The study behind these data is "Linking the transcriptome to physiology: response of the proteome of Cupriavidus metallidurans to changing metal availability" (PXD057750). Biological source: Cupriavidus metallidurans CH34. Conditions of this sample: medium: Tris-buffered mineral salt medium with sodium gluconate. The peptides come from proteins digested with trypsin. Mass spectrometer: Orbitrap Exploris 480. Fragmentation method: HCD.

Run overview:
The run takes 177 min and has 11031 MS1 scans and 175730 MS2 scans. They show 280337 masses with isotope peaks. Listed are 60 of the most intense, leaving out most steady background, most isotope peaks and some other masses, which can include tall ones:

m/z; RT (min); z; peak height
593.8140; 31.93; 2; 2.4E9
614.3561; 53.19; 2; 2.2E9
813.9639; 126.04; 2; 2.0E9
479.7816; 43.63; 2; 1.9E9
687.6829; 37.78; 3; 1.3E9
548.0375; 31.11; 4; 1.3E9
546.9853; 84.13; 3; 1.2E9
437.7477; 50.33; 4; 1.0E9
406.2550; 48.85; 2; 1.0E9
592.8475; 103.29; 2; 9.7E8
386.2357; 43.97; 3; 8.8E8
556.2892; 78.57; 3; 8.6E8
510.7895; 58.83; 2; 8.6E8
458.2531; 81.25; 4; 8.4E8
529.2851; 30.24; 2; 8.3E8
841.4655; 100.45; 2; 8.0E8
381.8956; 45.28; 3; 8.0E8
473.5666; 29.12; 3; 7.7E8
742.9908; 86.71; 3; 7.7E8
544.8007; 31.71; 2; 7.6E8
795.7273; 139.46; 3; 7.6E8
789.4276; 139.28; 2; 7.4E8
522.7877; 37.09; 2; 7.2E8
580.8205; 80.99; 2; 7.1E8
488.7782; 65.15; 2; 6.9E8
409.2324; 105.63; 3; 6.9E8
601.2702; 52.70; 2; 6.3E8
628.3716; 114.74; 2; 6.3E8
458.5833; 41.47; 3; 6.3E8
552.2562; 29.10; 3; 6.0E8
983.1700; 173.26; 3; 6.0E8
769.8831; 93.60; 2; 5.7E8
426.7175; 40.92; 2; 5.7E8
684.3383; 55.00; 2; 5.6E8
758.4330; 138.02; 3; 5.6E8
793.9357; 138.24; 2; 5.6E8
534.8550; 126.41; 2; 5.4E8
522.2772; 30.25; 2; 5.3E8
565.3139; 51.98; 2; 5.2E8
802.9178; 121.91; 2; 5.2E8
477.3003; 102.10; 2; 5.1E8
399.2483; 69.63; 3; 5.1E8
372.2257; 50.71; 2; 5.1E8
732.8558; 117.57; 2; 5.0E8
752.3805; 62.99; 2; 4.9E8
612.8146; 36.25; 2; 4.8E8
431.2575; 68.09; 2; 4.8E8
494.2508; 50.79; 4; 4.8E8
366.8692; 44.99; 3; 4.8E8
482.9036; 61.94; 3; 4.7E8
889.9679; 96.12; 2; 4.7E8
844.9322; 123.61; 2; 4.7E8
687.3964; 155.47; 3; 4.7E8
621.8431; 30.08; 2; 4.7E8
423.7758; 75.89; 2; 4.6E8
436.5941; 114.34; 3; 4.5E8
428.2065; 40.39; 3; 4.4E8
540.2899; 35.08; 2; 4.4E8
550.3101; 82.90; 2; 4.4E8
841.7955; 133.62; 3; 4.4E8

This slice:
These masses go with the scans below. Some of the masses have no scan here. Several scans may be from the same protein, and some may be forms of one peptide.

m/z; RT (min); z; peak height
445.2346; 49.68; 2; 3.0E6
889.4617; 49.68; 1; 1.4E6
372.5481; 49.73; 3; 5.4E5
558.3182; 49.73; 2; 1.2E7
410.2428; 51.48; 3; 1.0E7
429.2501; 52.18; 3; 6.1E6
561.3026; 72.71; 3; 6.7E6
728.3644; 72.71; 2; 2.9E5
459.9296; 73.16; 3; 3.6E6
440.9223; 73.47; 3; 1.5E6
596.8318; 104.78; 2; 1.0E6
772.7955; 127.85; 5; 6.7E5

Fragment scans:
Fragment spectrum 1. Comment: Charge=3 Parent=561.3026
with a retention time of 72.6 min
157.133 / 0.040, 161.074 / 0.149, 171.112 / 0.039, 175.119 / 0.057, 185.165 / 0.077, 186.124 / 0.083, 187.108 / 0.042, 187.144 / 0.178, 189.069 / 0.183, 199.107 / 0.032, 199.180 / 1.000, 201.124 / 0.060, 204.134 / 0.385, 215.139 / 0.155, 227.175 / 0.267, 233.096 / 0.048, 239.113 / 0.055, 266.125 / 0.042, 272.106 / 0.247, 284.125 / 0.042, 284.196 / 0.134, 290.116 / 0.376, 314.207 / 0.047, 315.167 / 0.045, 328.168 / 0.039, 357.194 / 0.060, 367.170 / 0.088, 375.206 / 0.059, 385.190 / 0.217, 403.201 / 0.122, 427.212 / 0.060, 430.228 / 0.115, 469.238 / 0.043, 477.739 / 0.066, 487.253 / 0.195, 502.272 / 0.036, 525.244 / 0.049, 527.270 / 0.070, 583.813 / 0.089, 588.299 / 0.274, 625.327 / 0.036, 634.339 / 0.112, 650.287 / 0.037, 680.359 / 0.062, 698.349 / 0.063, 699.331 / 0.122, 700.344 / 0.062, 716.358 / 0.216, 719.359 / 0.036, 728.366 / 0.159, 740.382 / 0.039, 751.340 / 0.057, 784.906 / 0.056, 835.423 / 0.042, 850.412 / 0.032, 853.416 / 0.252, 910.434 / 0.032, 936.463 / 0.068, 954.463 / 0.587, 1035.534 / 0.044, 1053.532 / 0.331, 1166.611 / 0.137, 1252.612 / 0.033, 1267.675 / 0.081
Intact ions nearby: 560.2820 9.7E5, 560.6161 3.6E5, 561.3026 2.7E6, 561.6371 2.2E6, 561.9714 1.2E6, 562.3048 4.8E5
Ranking: {"ILGMTLVTHQTGPEGK": 0.99}
Matched peaks: 161.07: int(GM-CO) | 171.11: int(LG) | 186.12: y2-H2O | 187.11: y2-NH3 | 187.14: int(TL-CO) | 189.07: int(GM) | 199.18: a2 | 201.12: int(VT) | 204.13: y2 | 215.14: int(TL) | 227.18: b2 | 233.10: int(MT) | 239.11: int(TH) | 266.13: int(HQ) | 272.11: int(GMT-H2O) | 284.13: int(GPE) | 284.20: b3 | 290.12: int(GMT) | 314.21: int(TLV) | 315.17: y3-H2O | 367.17: int(THQ) | 403.20: int(LGMT) | 427.21: y8(2+) | 430.23: y4 | 469.24: y5-H2O | 477.74: y9(2+) | 487.25: y5 | 527.27: y10(2+) | 583.81: y11(2+) | 588.30: y6 | 625.33: y12-H2O(2+) | 634.34: y12(2+) | 698.35: y7-H2O | 699.33: y7-NH3 | 716.36: y7 | 719.36: y14-H2O(2+) | 728.37: y14(2+) | 784.91: y15(2+) | 853.42: y8 | 936.46: y9-H2O | 954.46: y9 | 1053.53: y10 | 1166.61: y11 | 1267.68: y12

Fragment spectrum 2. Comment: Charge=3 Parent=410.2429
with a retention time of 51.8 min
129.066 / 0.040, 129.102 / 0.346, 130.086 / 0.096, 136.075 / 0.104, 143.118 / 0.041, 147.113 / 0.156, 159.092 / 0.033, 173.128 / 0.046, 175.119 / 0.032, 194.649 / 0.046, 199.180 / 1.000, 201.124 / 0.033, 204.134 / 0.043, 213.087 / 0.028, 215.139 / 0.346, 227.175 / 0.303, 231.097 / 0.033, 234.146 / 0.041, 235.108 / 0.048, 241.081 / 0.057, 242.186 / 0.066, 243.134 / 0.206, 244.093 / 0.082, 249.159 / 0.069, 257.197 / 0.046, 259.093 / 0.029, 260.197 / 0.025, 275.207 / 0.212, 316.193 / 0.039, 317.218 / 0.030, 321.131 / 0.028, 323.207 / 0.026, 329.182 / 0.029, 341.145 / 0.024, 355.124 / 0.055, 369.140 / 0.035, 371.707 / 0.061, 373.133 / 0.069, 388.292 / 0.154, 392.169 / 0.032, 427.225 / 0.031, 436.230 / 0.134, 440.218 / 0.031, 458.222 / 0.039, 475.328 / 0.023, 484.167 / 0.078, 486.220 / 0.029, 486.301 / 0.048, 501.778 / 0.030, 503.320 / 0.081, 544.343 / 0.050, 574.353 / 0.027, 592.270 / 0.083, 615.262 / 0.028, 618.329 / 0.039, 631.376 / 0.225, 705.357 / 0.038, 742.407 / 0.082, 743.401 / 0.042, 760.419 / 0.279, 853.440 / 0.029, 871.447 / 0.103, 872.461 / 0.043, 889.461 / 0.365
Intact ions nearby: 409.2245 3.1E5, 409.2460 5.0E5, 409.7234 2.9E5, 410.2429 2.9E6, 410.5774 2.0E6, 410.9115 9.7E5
Ranking: {"LLIEEGADIKK": 0.99}
Matched peaks: 129.07: int(GA) | 129.10: y1-H2O | 130.09: y1-NH3 | 147.11: y1 | 194.65: y3(2+) | 199.18: a2 | 215.14: int(IE-CO) | 227.18: b2 | 231.10: int(EE-CO) | 241.08: int(EE-H2O) | 242.19: int(IK) | 243.13: int(IE) | 244.09: int(GAD) | 257.20: y2-H2O | 259.09: int(EE) | 275.21: y2 | 316.19: y6(2+) | 371.71: y7-H2O(2+) | 373.13: int(EGAD) | 388.29: y3 | 436.23: y8-H2O(2+) | 501.78: y9(2+) | 503.32: y4 | 574.35: y5 | 631.38: y6 | 742.41: y7-H2O | 760.42: y7 | 871.45: y8-H2O | 889.46: y8

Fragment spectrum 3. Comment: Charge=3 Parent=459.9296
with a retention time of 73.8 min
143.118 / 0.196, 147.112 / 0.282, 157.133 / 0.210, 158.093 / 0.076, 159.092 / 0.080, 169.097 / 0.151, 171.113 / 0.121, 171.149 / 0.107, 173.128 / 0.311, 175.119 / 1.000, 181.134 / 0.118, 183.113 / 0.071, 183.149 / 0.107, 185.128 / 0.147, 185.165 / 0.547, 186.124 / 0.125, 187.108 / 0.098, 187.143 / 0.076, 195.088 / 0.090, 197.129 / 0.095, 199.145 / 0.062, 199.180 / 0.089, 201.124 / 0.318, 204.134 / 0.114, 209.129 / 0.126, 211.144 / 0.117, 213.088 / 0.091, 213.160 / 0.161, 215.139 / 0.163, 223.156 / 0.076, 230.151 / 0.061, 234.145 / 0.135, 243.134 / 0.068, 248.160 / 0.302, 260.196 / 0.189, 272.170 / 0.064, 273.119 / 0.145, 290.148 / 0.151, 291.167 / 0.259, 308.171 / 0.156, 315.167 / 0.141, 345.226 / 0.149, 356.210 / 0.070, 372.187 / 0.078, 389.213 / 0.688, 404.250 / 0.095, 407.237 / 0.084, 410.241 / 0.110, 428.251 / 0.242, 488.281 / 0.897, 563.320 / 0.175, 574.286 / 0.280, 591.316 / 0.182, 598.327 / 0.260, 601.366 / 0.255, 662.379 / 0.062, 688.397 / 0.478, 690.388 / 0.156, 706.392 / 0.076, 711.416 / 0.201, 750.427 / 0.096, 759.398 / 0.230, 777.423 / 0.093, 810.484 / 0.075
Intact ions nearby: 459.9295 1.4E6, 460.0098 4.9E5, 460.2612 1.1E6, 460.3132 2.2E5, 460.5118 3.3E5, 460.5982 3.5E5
Ranking: {"K[+57.0215]ELYVSLVVDR": 0.55, "[+57.0215]-KELYVSLVVDR": 0.35}
These differ only in where the modification sits.
Matched peaks under the best match: 158.09: y1-NH3 | 169.10: int(VS-H2O) | 171.15: int(VV-CO) | 173.13: int(SL-CO) | 175.12: y1 | 183.11: int(SL-H2O) | 185.17: int(LV-CO) | 187.11: int(VS) | 199.15: int(VV) | 201.12: int(SL) | 213.16: int(LV) | 215.14: int(EL-CO) | 243.13: int(EL) | 273.12: y2-NH3 | 290.15: y2 | 315.17: b2 | 372.19: y3-NH3 | 389.21: y3 | 410.24: b3-H2O | 428.25: b3 | 488.28: y4 | 563.32: a4 | 574.29: b4-NH3 | 591.32: b4 | 601.37: y5 | 688.40: y6 | 690.39: b5 | 759.40: b6-H2O | 777.42: b6

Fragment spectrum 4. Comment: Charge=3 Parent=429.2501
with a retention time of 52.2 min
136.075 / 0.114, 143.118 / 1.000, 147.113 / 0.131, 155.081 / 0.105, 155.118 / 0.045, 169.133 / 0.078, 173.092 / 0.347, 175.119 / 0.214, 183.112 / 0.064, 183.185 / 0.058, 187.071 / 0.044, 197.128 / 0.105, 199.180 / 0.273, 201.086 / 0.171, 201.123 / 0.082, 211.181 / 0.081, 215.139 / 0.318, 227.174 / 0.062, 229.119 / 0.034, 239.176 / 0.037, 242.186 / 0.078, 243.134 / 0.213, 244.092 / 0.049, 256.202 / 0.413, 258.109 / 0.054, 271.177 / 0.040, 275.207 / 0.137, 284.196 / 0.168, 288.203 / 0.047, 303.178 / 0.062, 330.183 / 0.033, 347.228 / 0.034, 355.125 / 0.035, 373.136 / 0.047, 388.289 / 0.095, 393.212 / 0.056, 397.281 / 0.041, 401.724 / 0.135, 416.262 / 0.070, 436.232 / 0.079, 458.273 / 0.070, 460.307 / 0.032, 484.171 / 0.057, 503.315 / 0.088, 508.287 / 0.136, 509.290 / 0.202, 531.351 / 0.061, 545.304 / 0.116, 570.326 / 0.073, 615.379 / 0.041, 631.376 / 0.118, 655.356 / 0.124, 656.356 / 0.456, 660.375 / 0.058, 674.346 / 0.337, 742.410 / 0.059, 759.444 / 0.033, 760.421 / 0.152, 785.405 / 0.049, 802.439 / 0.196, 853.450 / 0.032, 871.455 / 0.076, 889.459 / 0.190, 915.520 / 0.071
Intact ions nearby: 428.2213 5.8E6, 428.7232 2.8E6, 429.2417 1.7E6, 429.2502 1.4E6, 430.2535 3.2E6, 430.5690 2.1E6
Against scan 2, this peptide measures about 57.02 Da heavier. Recurring here: that scan's y1, y2, y3, y4, y6, y7 and y8. Shifted by that mass: scan 2's b2 to 284.20.
Ranking: {"[+57.0215]-LLIEEGADIKK": 0.70, "something else": 0.30}
Matched peaks: 143.12: a1 | 147.11: y1 | 244.09: int(GAD) | 256.20: a2 | 258.11: int(EGA) | 275.21: y2 | 284.20: b2 | 373.14: int(EGAD) | 388.29: y3 | 397.28: b3 | 436.23: y8-H2O(2+) | 503.32: y4 | 570.33: b10(2+) | 631.38: y6 | 655.36: b5 | 742.41: y7-H2O | 760.42: y7 | 871.46: y8-H2O | 889.46: y8

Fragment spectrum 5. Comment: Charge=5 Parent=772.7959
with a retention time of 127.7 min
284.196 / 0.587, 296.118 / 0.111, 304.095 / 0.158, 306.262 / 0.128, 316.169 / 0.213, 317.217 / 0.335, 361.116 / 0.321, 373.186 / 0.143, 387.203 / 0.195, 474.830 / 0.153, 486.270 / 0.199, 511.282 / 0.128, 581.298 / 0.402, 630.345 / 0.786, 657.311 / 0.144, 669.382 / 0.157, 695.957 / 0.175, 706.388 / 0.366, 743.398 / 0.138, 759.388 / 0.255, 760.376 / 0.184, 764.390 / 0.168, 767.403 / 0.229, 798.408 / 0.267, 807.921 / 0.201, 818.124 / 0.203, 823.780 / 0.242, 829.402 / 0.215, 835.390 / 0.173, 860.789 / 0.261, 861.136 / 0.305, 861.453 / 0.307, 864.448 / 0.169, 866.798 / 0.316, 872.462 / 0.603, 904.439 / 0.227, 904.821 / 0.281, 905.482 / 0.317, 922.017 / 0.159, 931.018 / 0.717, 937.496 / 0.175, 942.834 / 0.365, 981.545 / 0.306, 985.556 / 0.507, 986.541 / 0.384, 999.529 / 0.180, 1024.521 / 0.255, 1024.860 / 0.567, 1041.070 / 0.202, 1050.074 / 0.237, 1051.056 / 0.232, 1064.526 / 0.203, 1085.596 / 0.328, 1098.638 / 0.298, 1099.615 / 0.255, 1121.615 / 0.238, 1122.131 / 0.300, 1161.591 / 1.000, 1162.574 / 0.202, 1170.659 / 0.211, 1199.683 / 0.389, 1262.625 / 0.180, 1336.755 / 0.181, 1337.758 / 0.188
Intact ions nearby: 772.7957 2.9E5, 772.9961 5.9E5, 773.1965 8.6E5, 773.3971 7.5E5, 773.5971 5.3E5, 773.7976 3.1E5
Ranking: {"VALMASSEGGMDIEEVAAHTPEK[+57.0215]IHTLIIEPSEGLK": 0.65, "something else": 0.35}
Matched peaks: 284.20: b3 | 304.10: int(GMD) | 316.17: int(ALM) | 317.22: y3 | 361.12: int(GGMD) | 387.20: int(ALMA) | 486.27: b5 | 630.35: y6 | 759.39: y7 | 823.78: y22(3+) | 866.80: y23(3+) | 872.46: y8 | 922.02: y16-H2O(2+) | 931.02: y16(2+) | 942.83: y25(3+) | 981.55: y17(2+) | 985.56: y9 | 1024.52: y28(3+) | 1024.86: y28(3+) M+1 | 1041.07: y18-H2O(2+) | 1050.07: y18(2+) | 1085.60: y19(2+) | 1098.64: y10 | 1170.66: y21(2+) | 1199.68: y11 | 1336.76: y12 | 1337.76: y12 M+1

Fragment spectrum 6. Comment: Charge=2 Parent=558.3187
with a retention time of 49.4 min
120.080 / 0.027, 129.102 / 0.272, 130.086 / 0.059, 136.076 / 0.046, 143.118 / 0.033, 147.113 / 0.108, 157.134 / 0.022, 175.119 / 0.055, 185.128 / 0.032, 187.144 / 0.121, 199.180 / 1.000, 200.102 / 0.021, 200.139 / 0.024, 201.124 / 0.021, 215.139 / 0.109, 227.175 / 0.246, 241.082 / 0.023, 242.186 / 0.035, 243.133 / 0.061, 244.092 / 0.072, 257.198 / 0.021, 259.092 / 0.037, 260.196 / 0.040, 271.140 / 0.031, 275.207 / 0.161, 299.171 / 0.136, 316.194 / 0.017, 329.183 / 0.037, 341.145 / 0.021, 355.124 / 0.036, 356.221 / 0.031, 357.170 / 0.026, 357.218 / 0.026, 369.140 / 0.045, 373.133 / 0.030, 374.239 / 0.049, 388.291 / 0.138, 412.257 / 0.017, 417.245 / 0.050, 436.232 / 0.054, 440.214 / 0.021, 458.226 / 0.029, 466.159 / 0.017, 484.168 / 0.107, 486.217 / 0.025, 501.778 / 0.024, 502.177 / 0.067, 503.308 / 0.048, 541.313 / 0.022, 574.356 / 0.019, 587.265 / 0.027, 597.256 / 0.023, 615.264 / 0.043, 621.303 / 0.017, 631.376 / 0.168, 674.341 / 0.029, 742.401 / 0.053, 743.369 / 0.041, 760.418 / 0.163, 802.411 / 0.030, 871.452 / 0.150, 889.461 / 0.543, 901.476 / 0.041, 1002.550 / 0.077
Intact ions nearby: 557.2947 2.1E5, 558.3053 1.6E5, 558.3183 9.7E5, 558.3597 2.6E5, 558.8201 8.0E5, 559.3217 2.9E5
Relative to scan 2, this peptide measures about 113.08 Da lighter. Shared peaks include that scan's y2, y3, y5, y6, y6(2+), y7, y8 and y9(2+).
Ranking: {"LIEEGADIKK": 0.99}
Matched peaks: 129.10: y1-H2O | 130.09: y1-NH3 | 147.11: y1 | 199.18: a2 | 215.14: int(IE-CO) | 227.18: b2 | 241.08: int(EE-H2O) | 242.19: int(IK) | 243.13: int(IE) | 244.09: int(GAD) | 257.20: y2-H2O | 259.09: int(EE) | 275.21: y2 | 316.19: y6(2+) | 356.22: b3 | 373.13: int(EGAD) | 388.29: y3 | 436.23: y8-H2O(2+) | 501.78: y9(2+) | 574.36: y5 | 631.38: y6 | 742.40: y7-H2O | 760.42: y7 | 871.45: y8-H2O | 889.46: y8 | 1002.55: y9

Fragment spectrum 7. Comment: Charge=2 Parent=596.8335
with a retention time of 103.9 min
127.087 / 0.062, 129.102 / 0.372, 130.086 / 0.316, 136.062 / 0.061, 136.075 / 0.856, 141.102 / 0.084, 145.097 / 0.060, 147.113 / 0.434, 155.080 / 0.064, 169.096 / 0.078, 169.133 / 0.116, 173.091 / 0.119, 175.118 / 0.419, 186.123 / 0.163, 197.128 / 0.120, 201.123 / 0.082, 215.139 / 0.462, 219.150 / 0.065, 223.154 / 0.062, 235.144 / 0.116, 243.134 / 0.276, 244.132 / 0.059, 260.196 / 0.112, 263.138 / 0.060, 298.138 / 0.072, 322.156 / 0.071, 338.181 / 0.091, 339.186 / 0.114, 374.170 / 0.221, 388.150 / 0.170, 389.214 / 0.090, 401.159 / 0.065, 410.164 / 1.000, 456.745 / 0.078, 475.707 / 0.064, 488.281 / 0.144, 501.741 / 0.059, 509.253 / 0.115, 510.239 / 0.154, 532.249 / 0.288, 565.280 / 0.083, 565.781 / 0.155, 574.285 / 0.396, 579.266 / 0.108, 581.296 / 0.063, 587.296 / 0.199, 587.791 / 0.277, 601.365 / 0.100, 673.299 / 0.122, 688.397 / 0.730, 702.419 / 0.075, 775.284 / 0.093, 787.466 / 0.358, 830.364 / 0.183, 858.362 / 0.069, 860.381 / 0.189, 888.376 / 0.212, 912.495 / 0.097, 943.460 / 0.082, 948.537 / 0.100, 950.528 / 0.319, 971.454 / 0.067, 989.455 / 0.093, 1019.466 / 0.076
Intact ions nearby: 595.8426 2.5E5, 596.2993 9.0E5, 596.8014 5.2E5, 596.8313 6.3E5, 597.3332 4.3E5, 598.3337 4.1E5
Ranking: {"ELYVSLVVDR": 0.99}
Matched peaks: 136.08: imm Y | 175.12: y1 | 215.14: a2 | 243.13: b2 | 389.21: y3 | 488.28: y4 | 574.29: b5-H2O | 601.37: y5 | 688.40: y6 | 787.47: y7 | 950.53: y8

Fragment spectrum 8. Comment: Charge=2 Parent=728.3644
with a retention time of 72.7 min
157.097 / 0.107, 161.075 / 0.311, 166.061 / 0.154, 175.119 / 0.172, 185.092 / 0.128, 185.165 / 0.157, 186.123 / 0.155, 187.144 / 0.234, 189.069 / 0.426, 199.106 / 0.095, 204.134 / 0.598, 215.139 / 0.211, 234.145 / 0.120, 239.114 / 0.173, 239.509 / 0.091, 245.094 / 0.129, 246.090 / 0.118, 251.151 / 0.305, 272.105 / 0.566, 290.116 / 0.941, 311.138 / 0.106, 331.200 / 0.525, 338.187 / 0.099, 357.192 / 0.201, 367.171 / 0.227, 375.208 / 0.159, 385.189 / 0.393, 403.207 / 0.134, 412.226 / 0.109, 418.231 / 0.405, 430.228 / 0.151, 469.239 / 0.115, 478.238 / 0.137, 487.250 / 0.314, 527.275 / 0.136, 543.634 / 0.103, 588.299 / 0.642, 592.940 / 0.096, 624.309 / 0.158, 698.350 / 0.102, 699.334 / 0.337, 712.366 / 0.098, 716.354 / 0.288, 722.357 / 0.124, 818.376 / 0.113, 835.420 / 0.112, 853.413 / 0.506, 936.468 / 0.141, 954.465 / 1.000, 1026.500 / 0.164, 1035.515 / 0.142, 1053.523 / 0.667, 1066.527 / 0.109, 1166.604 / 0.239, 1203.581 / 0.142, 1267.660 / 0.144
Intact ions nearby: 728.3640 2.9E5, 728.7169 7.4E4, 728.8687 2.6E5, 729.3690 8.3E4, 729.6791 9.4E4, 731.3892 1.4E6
Compared with scan 1, this peptide measures about 226.17 Da lighter. The two peak together, so the shorter may have broken off the longer in the ion source. Shared peaks include scan 1's y6, y7, y8, y9, y10, y10(2+), y11 and y12.
Ranking: {"GMTLVTHQTGPEGK": 0.99}
Matched peaks: 161.08: a2 | 186.12: y2-H2O | 187.14: int(TL-CO) | 189.07: b2 | 204.13: y2 | 215.14: int(TL) | 239.11: int(TH) | 272.11: b3-H2O | 290.12: b3 | 367.17: int(THQ) | 375.21: a4 | 385.19: b4-H2O | 403.21: b4 | 430.23: y4 | 469.24: y5-H2O | 487.25: y5 | 527.28: y10(2+) | 588.30: y6 | 698.35: y7-H2O | 699.33: y7-NH3 | 716.35: y7 | 722.36: b7-H2O | 853.41: y8 | 954.47: y9 | 1026.50: b10 | 1035.52: y10-H2O | 1053.52: y10 | 1166.60: y11 | 1267.66: y12

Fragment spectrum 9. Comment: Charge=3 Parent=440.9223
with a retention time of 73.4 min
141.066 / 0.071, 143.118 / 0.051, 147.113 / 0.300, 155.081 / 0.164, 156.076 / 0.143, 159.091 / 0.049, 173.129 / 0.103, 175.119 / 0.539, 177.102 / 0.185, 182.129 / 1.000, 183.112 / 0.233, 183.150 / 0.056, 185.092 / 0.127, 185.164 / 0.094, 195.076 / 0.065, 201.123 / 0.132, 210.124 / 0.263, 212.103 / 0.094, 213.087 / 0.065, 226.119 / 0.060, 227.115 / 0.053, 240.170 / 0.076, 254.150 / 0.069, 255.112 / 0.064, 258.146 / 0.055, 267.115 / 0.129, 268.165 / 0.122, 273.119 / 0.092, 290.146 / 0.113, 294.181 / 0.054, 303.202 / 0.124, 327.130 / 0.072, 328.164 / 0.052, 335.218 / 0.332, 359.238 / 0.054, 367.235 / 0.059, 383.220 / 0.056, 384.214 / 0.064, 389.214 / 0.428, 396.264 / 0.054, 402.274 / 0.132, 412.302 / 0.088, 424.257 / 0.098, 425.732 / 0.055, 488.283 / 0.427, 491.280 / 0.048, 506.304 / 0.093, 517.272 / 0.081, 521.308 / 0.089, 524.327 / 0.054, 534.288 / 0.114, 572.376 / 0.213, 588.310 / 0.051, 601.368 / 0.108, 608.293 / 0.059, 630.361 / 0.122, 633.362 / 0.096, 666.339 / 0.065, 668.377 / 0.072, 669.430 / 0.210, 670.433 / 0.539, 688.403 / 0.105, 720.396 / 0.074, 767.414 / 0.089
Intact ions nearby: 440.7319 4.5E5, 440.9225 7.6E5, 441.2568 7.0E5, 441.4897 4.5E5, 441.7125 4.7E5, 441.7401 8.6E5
Against scan 7, the neutral mass is about 128.09 Da heavier. Shared peaks include that scan's y1, y3, y4, y5 and y6.
Ranking: {"KELYVSLVVDR": 0.99}
Matched peaks: 175.12: y1 | 258.15: b2 | 273.12: y2-NH3 | 290.15: y2 | 389.21: y3 | 488.28: y4 | 517.27: b4-NH3 | 534.29: b4 | 601.37: y5 | 633.36: b5 | 688.40: y6 | 720.40: b6

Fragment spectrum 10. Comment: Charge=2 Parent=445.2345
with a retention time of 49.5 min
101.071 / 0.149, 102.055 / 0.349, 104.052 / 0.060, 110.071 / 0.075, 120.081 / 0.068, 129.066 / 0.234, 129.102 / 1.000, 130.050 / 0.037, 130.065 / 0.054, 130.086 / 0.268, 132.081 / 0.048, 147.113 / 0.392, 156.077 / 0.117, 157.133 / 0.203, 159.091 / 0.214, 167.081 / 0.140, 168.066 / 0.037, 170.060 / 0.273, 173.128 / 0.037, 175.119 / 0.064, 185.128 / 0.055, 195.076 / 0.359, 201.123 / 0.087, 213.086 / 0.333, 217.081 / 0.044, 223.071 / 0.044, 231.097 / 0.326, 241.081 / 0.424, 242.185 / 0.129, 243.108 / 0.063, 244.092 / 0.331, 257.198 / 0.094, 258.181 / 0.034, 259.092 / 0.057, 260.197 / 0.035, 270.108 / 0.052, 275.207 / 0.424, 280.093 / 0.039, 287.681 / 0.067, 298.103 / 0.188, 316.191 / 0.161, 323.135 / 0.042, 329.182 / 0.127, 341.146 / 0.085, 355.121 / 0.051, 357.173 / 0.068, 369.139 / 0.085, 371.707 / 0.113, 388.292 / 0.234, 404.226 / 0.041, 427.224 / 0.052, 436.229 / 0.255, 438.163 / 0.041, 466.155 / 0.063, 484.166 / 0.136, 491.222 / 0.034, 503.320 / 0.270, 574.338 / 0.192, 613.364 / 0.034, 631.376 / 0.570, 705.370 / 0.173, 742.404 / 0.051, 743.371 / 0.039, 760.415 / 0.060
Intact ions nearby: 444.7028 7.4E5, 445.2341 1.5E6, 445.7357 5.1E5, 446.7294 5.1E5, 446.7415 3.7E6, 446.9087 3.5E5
Compared with scan 6, the neutral mass is about 226.17 Da lighter. The peaks in common include scan 6's y1, y2, y3, y6, y6(2+) and y7.
Ranking: {"EEGADIKK": 0.99}
Matched peaks: 101.07: int(GA-CO) | 102.06: a1 | 129.07: int(GA) | 129.10: y1-H2O | 130.09: y1-NH3 | 147.11: y1 | 231.10: a2 | 241.08: b2-H2O | 242.19: int(IK) | 244.09: int(GAD) | 257.20: y2-H2O | 258.18: y2-NH3 | 259.09: b2 | 275.21: y2 | 287.68: y5(2+) | 298.10: b3-H2O | 316.19: y6(2+) | 357.17: int(GADI) | 369.14: b4-H2O | 371.71: y7-H2O(2+) | 388.29: y3 | 436.23: parent-H2O(2+) | 484.17: b5-H2O | 503.32: y4 | 613.36: y6-H2O | 631.38: y6 | 742.40: y7-H2O | 760.42: y7

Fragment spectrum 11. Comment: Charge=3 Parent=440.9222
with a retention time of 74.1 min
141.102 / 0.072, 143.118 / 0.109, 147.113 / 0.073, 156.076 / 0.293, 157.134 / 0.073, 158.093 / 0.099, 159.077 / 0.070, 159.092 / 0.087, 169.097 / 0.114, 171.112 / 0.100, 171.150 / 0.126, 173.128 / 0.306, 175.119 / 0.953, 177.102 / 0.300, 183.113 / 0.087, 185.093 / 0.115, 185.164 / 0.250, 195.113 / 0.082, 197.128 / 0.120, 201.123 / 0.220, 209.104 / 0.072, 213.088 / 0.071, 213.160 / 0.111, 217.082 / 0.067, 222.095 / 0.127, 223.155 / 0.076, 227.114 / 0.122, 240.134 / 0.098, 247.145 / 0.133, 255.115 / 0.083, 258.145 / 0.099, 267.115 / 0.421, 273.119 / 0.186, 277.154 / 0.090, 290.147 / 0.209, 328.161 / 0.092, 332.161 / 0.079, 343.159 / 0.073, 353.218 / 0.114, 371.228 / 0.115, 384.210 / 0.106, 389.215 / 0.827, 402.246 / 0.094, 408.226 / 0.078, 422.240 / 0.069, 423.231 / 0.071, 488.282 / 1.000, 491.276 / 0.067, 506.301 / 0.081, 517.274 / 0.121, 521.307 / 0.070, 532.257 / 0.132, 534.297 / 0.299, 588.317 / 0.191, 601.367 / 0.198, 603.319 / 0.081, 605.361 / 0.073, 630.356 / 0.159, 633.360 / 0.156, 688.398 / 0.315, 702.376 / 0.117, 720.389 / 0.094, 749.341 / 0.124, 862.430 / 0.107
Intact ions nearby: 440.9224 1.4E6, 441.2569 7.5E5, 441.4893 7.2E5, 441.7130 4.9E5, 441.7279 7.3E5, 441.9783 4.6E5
The same precursor as scan 9. Recurring here: that scan's b5, b6, y1, y2, y3, y4, y5 and y6.
Ranking: {"KELYVSLVVDR": 0.99}
Matched peaks: 158.09: y1-NH3 | 173.13: int(SL-CO) | 175.12: y1 | 183.11: int(SL-H2O) | 185.16: int(LV-CO) | 195.11: y3(2+) | 201.12: int(SL) | 213.16: int(LV) | 240.13: b2-H2O | 258.15: b2 | 273.12: y2-NH3 | 277.15: int(LY) | 290.15: y2 | 353.22: b3-H2O | 371.23: b3 | 389.22: y3 | 488.28: y4 | 506.30: a4 | 534.30: b4 | 588.32: y10-NH3(2+) | 601.37: y5 | 633.36: b5 | 688.40: y6 | 702.38: b6-H2O | 720.39: b6

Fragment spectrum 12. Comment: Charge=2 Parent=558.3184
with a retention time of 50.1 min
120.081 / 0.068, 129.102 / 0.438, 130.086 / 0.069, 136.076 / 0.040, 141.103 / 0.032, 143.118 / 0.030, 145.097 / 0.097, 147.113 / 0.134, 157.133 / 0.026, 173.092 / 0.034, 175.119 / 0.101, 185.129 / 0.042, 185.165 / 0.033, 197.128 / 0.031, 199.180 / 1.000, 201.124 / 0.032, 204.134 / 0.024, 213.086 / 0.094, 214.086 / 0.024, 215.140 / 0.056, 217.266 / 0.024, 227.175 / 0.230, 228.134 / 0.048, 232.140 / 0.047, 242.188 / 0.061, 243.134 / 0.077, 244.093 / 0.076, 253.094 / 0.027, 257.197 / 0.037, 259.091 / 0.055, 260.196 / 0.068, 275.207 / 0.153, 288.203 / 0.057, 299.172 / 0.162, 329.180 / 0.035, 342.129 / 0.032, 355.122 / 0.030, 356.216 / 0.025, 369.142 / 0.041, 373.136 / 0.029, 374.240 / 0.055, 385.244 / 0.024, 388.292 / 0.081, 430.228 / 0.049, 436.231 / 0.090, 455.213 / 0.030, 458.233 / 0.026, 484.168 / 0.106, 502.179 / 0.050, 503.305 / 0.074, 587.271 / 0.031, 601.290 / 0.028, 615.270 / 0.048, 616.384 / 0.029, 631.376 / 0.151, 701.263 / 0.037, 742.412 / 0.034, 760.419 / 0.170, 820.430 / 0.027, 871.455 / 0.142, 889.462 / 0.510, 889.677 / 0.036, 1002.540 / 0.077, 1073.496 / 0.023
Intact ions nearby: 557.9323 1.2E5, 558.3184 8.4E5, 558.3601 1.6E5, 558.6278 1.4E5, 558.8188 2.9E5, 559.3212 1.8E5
Same precursor as scan 6. Shared peaks include scan 6's b3, y1, y2, y3, y6, y7, y8 and y9.
Ranking: {"LIEEGADIKK": 0.99}
Matched peaks: 129.10: y1-H2O | 130.09: y1-NH3 | 147.11: y1 | 199.18: a2 | 215.14: int(IE-CO) | 227.18: b2 | 242.19: int(IK) | 243.13: int(IE) | 244.09: int(GAD) | 257.20: y2-H2O | 259.09: int(EE) | 275.21: y2 | 356.22: b3 | 373.14: int(EGAD) | 388.29: y3 | 436.23: y8-H2O(2+) | 631.38: y6 | 742.41: y7-H2O | 760.42: y7 | 871.46: y8-H2O | 889.46: y8 | 1002.54: y9

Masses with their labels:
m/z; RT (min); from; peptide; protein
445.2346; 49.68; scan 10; EEGADIKK; sucC
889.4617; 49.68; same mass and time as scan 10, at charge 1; EEGADIKK; sucC
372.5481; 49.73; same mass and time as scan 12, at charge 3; LIEEGADIKK; sucC
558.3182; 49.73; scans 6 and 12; LIEEGADIKK; sucC
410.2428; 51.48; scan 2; LLIEEGADIKK; sucC
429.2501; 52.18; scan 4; [+57.0215]-LLIEEGADIKK (uncertain); sucC, if the peptide is right
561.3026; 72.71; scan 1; ILGMTLVTHQTGPEGK; sucC
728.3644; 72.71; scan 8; GMTLVTHQTGPEGK; sucC
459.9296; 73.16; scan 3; K[+57.0215]ELYVSLVVDR (site uncertain); sucC
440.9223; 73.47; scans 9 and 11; KELYVSLVVDR; sucC
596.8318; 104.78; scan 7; ELYVSLVVDR; sucC
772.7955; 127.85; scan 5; VALMASSEGGMDIEEVAAHTPEK[+57.0215]IHTLIIEPSEGLK (uncertain); sucC, if the peptide is right

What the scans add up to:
- Scans 1, 2, 3, 6, 7, 8, 9, 10, 11 and 12: 7 peptides of Succinate--CoA ligase [ADP-forming] subunit beta (sucC, Q1LR71). These scans cover residues 76-91 and 96-116 of its 388 residues. Scans 4 and 5 may belong here too.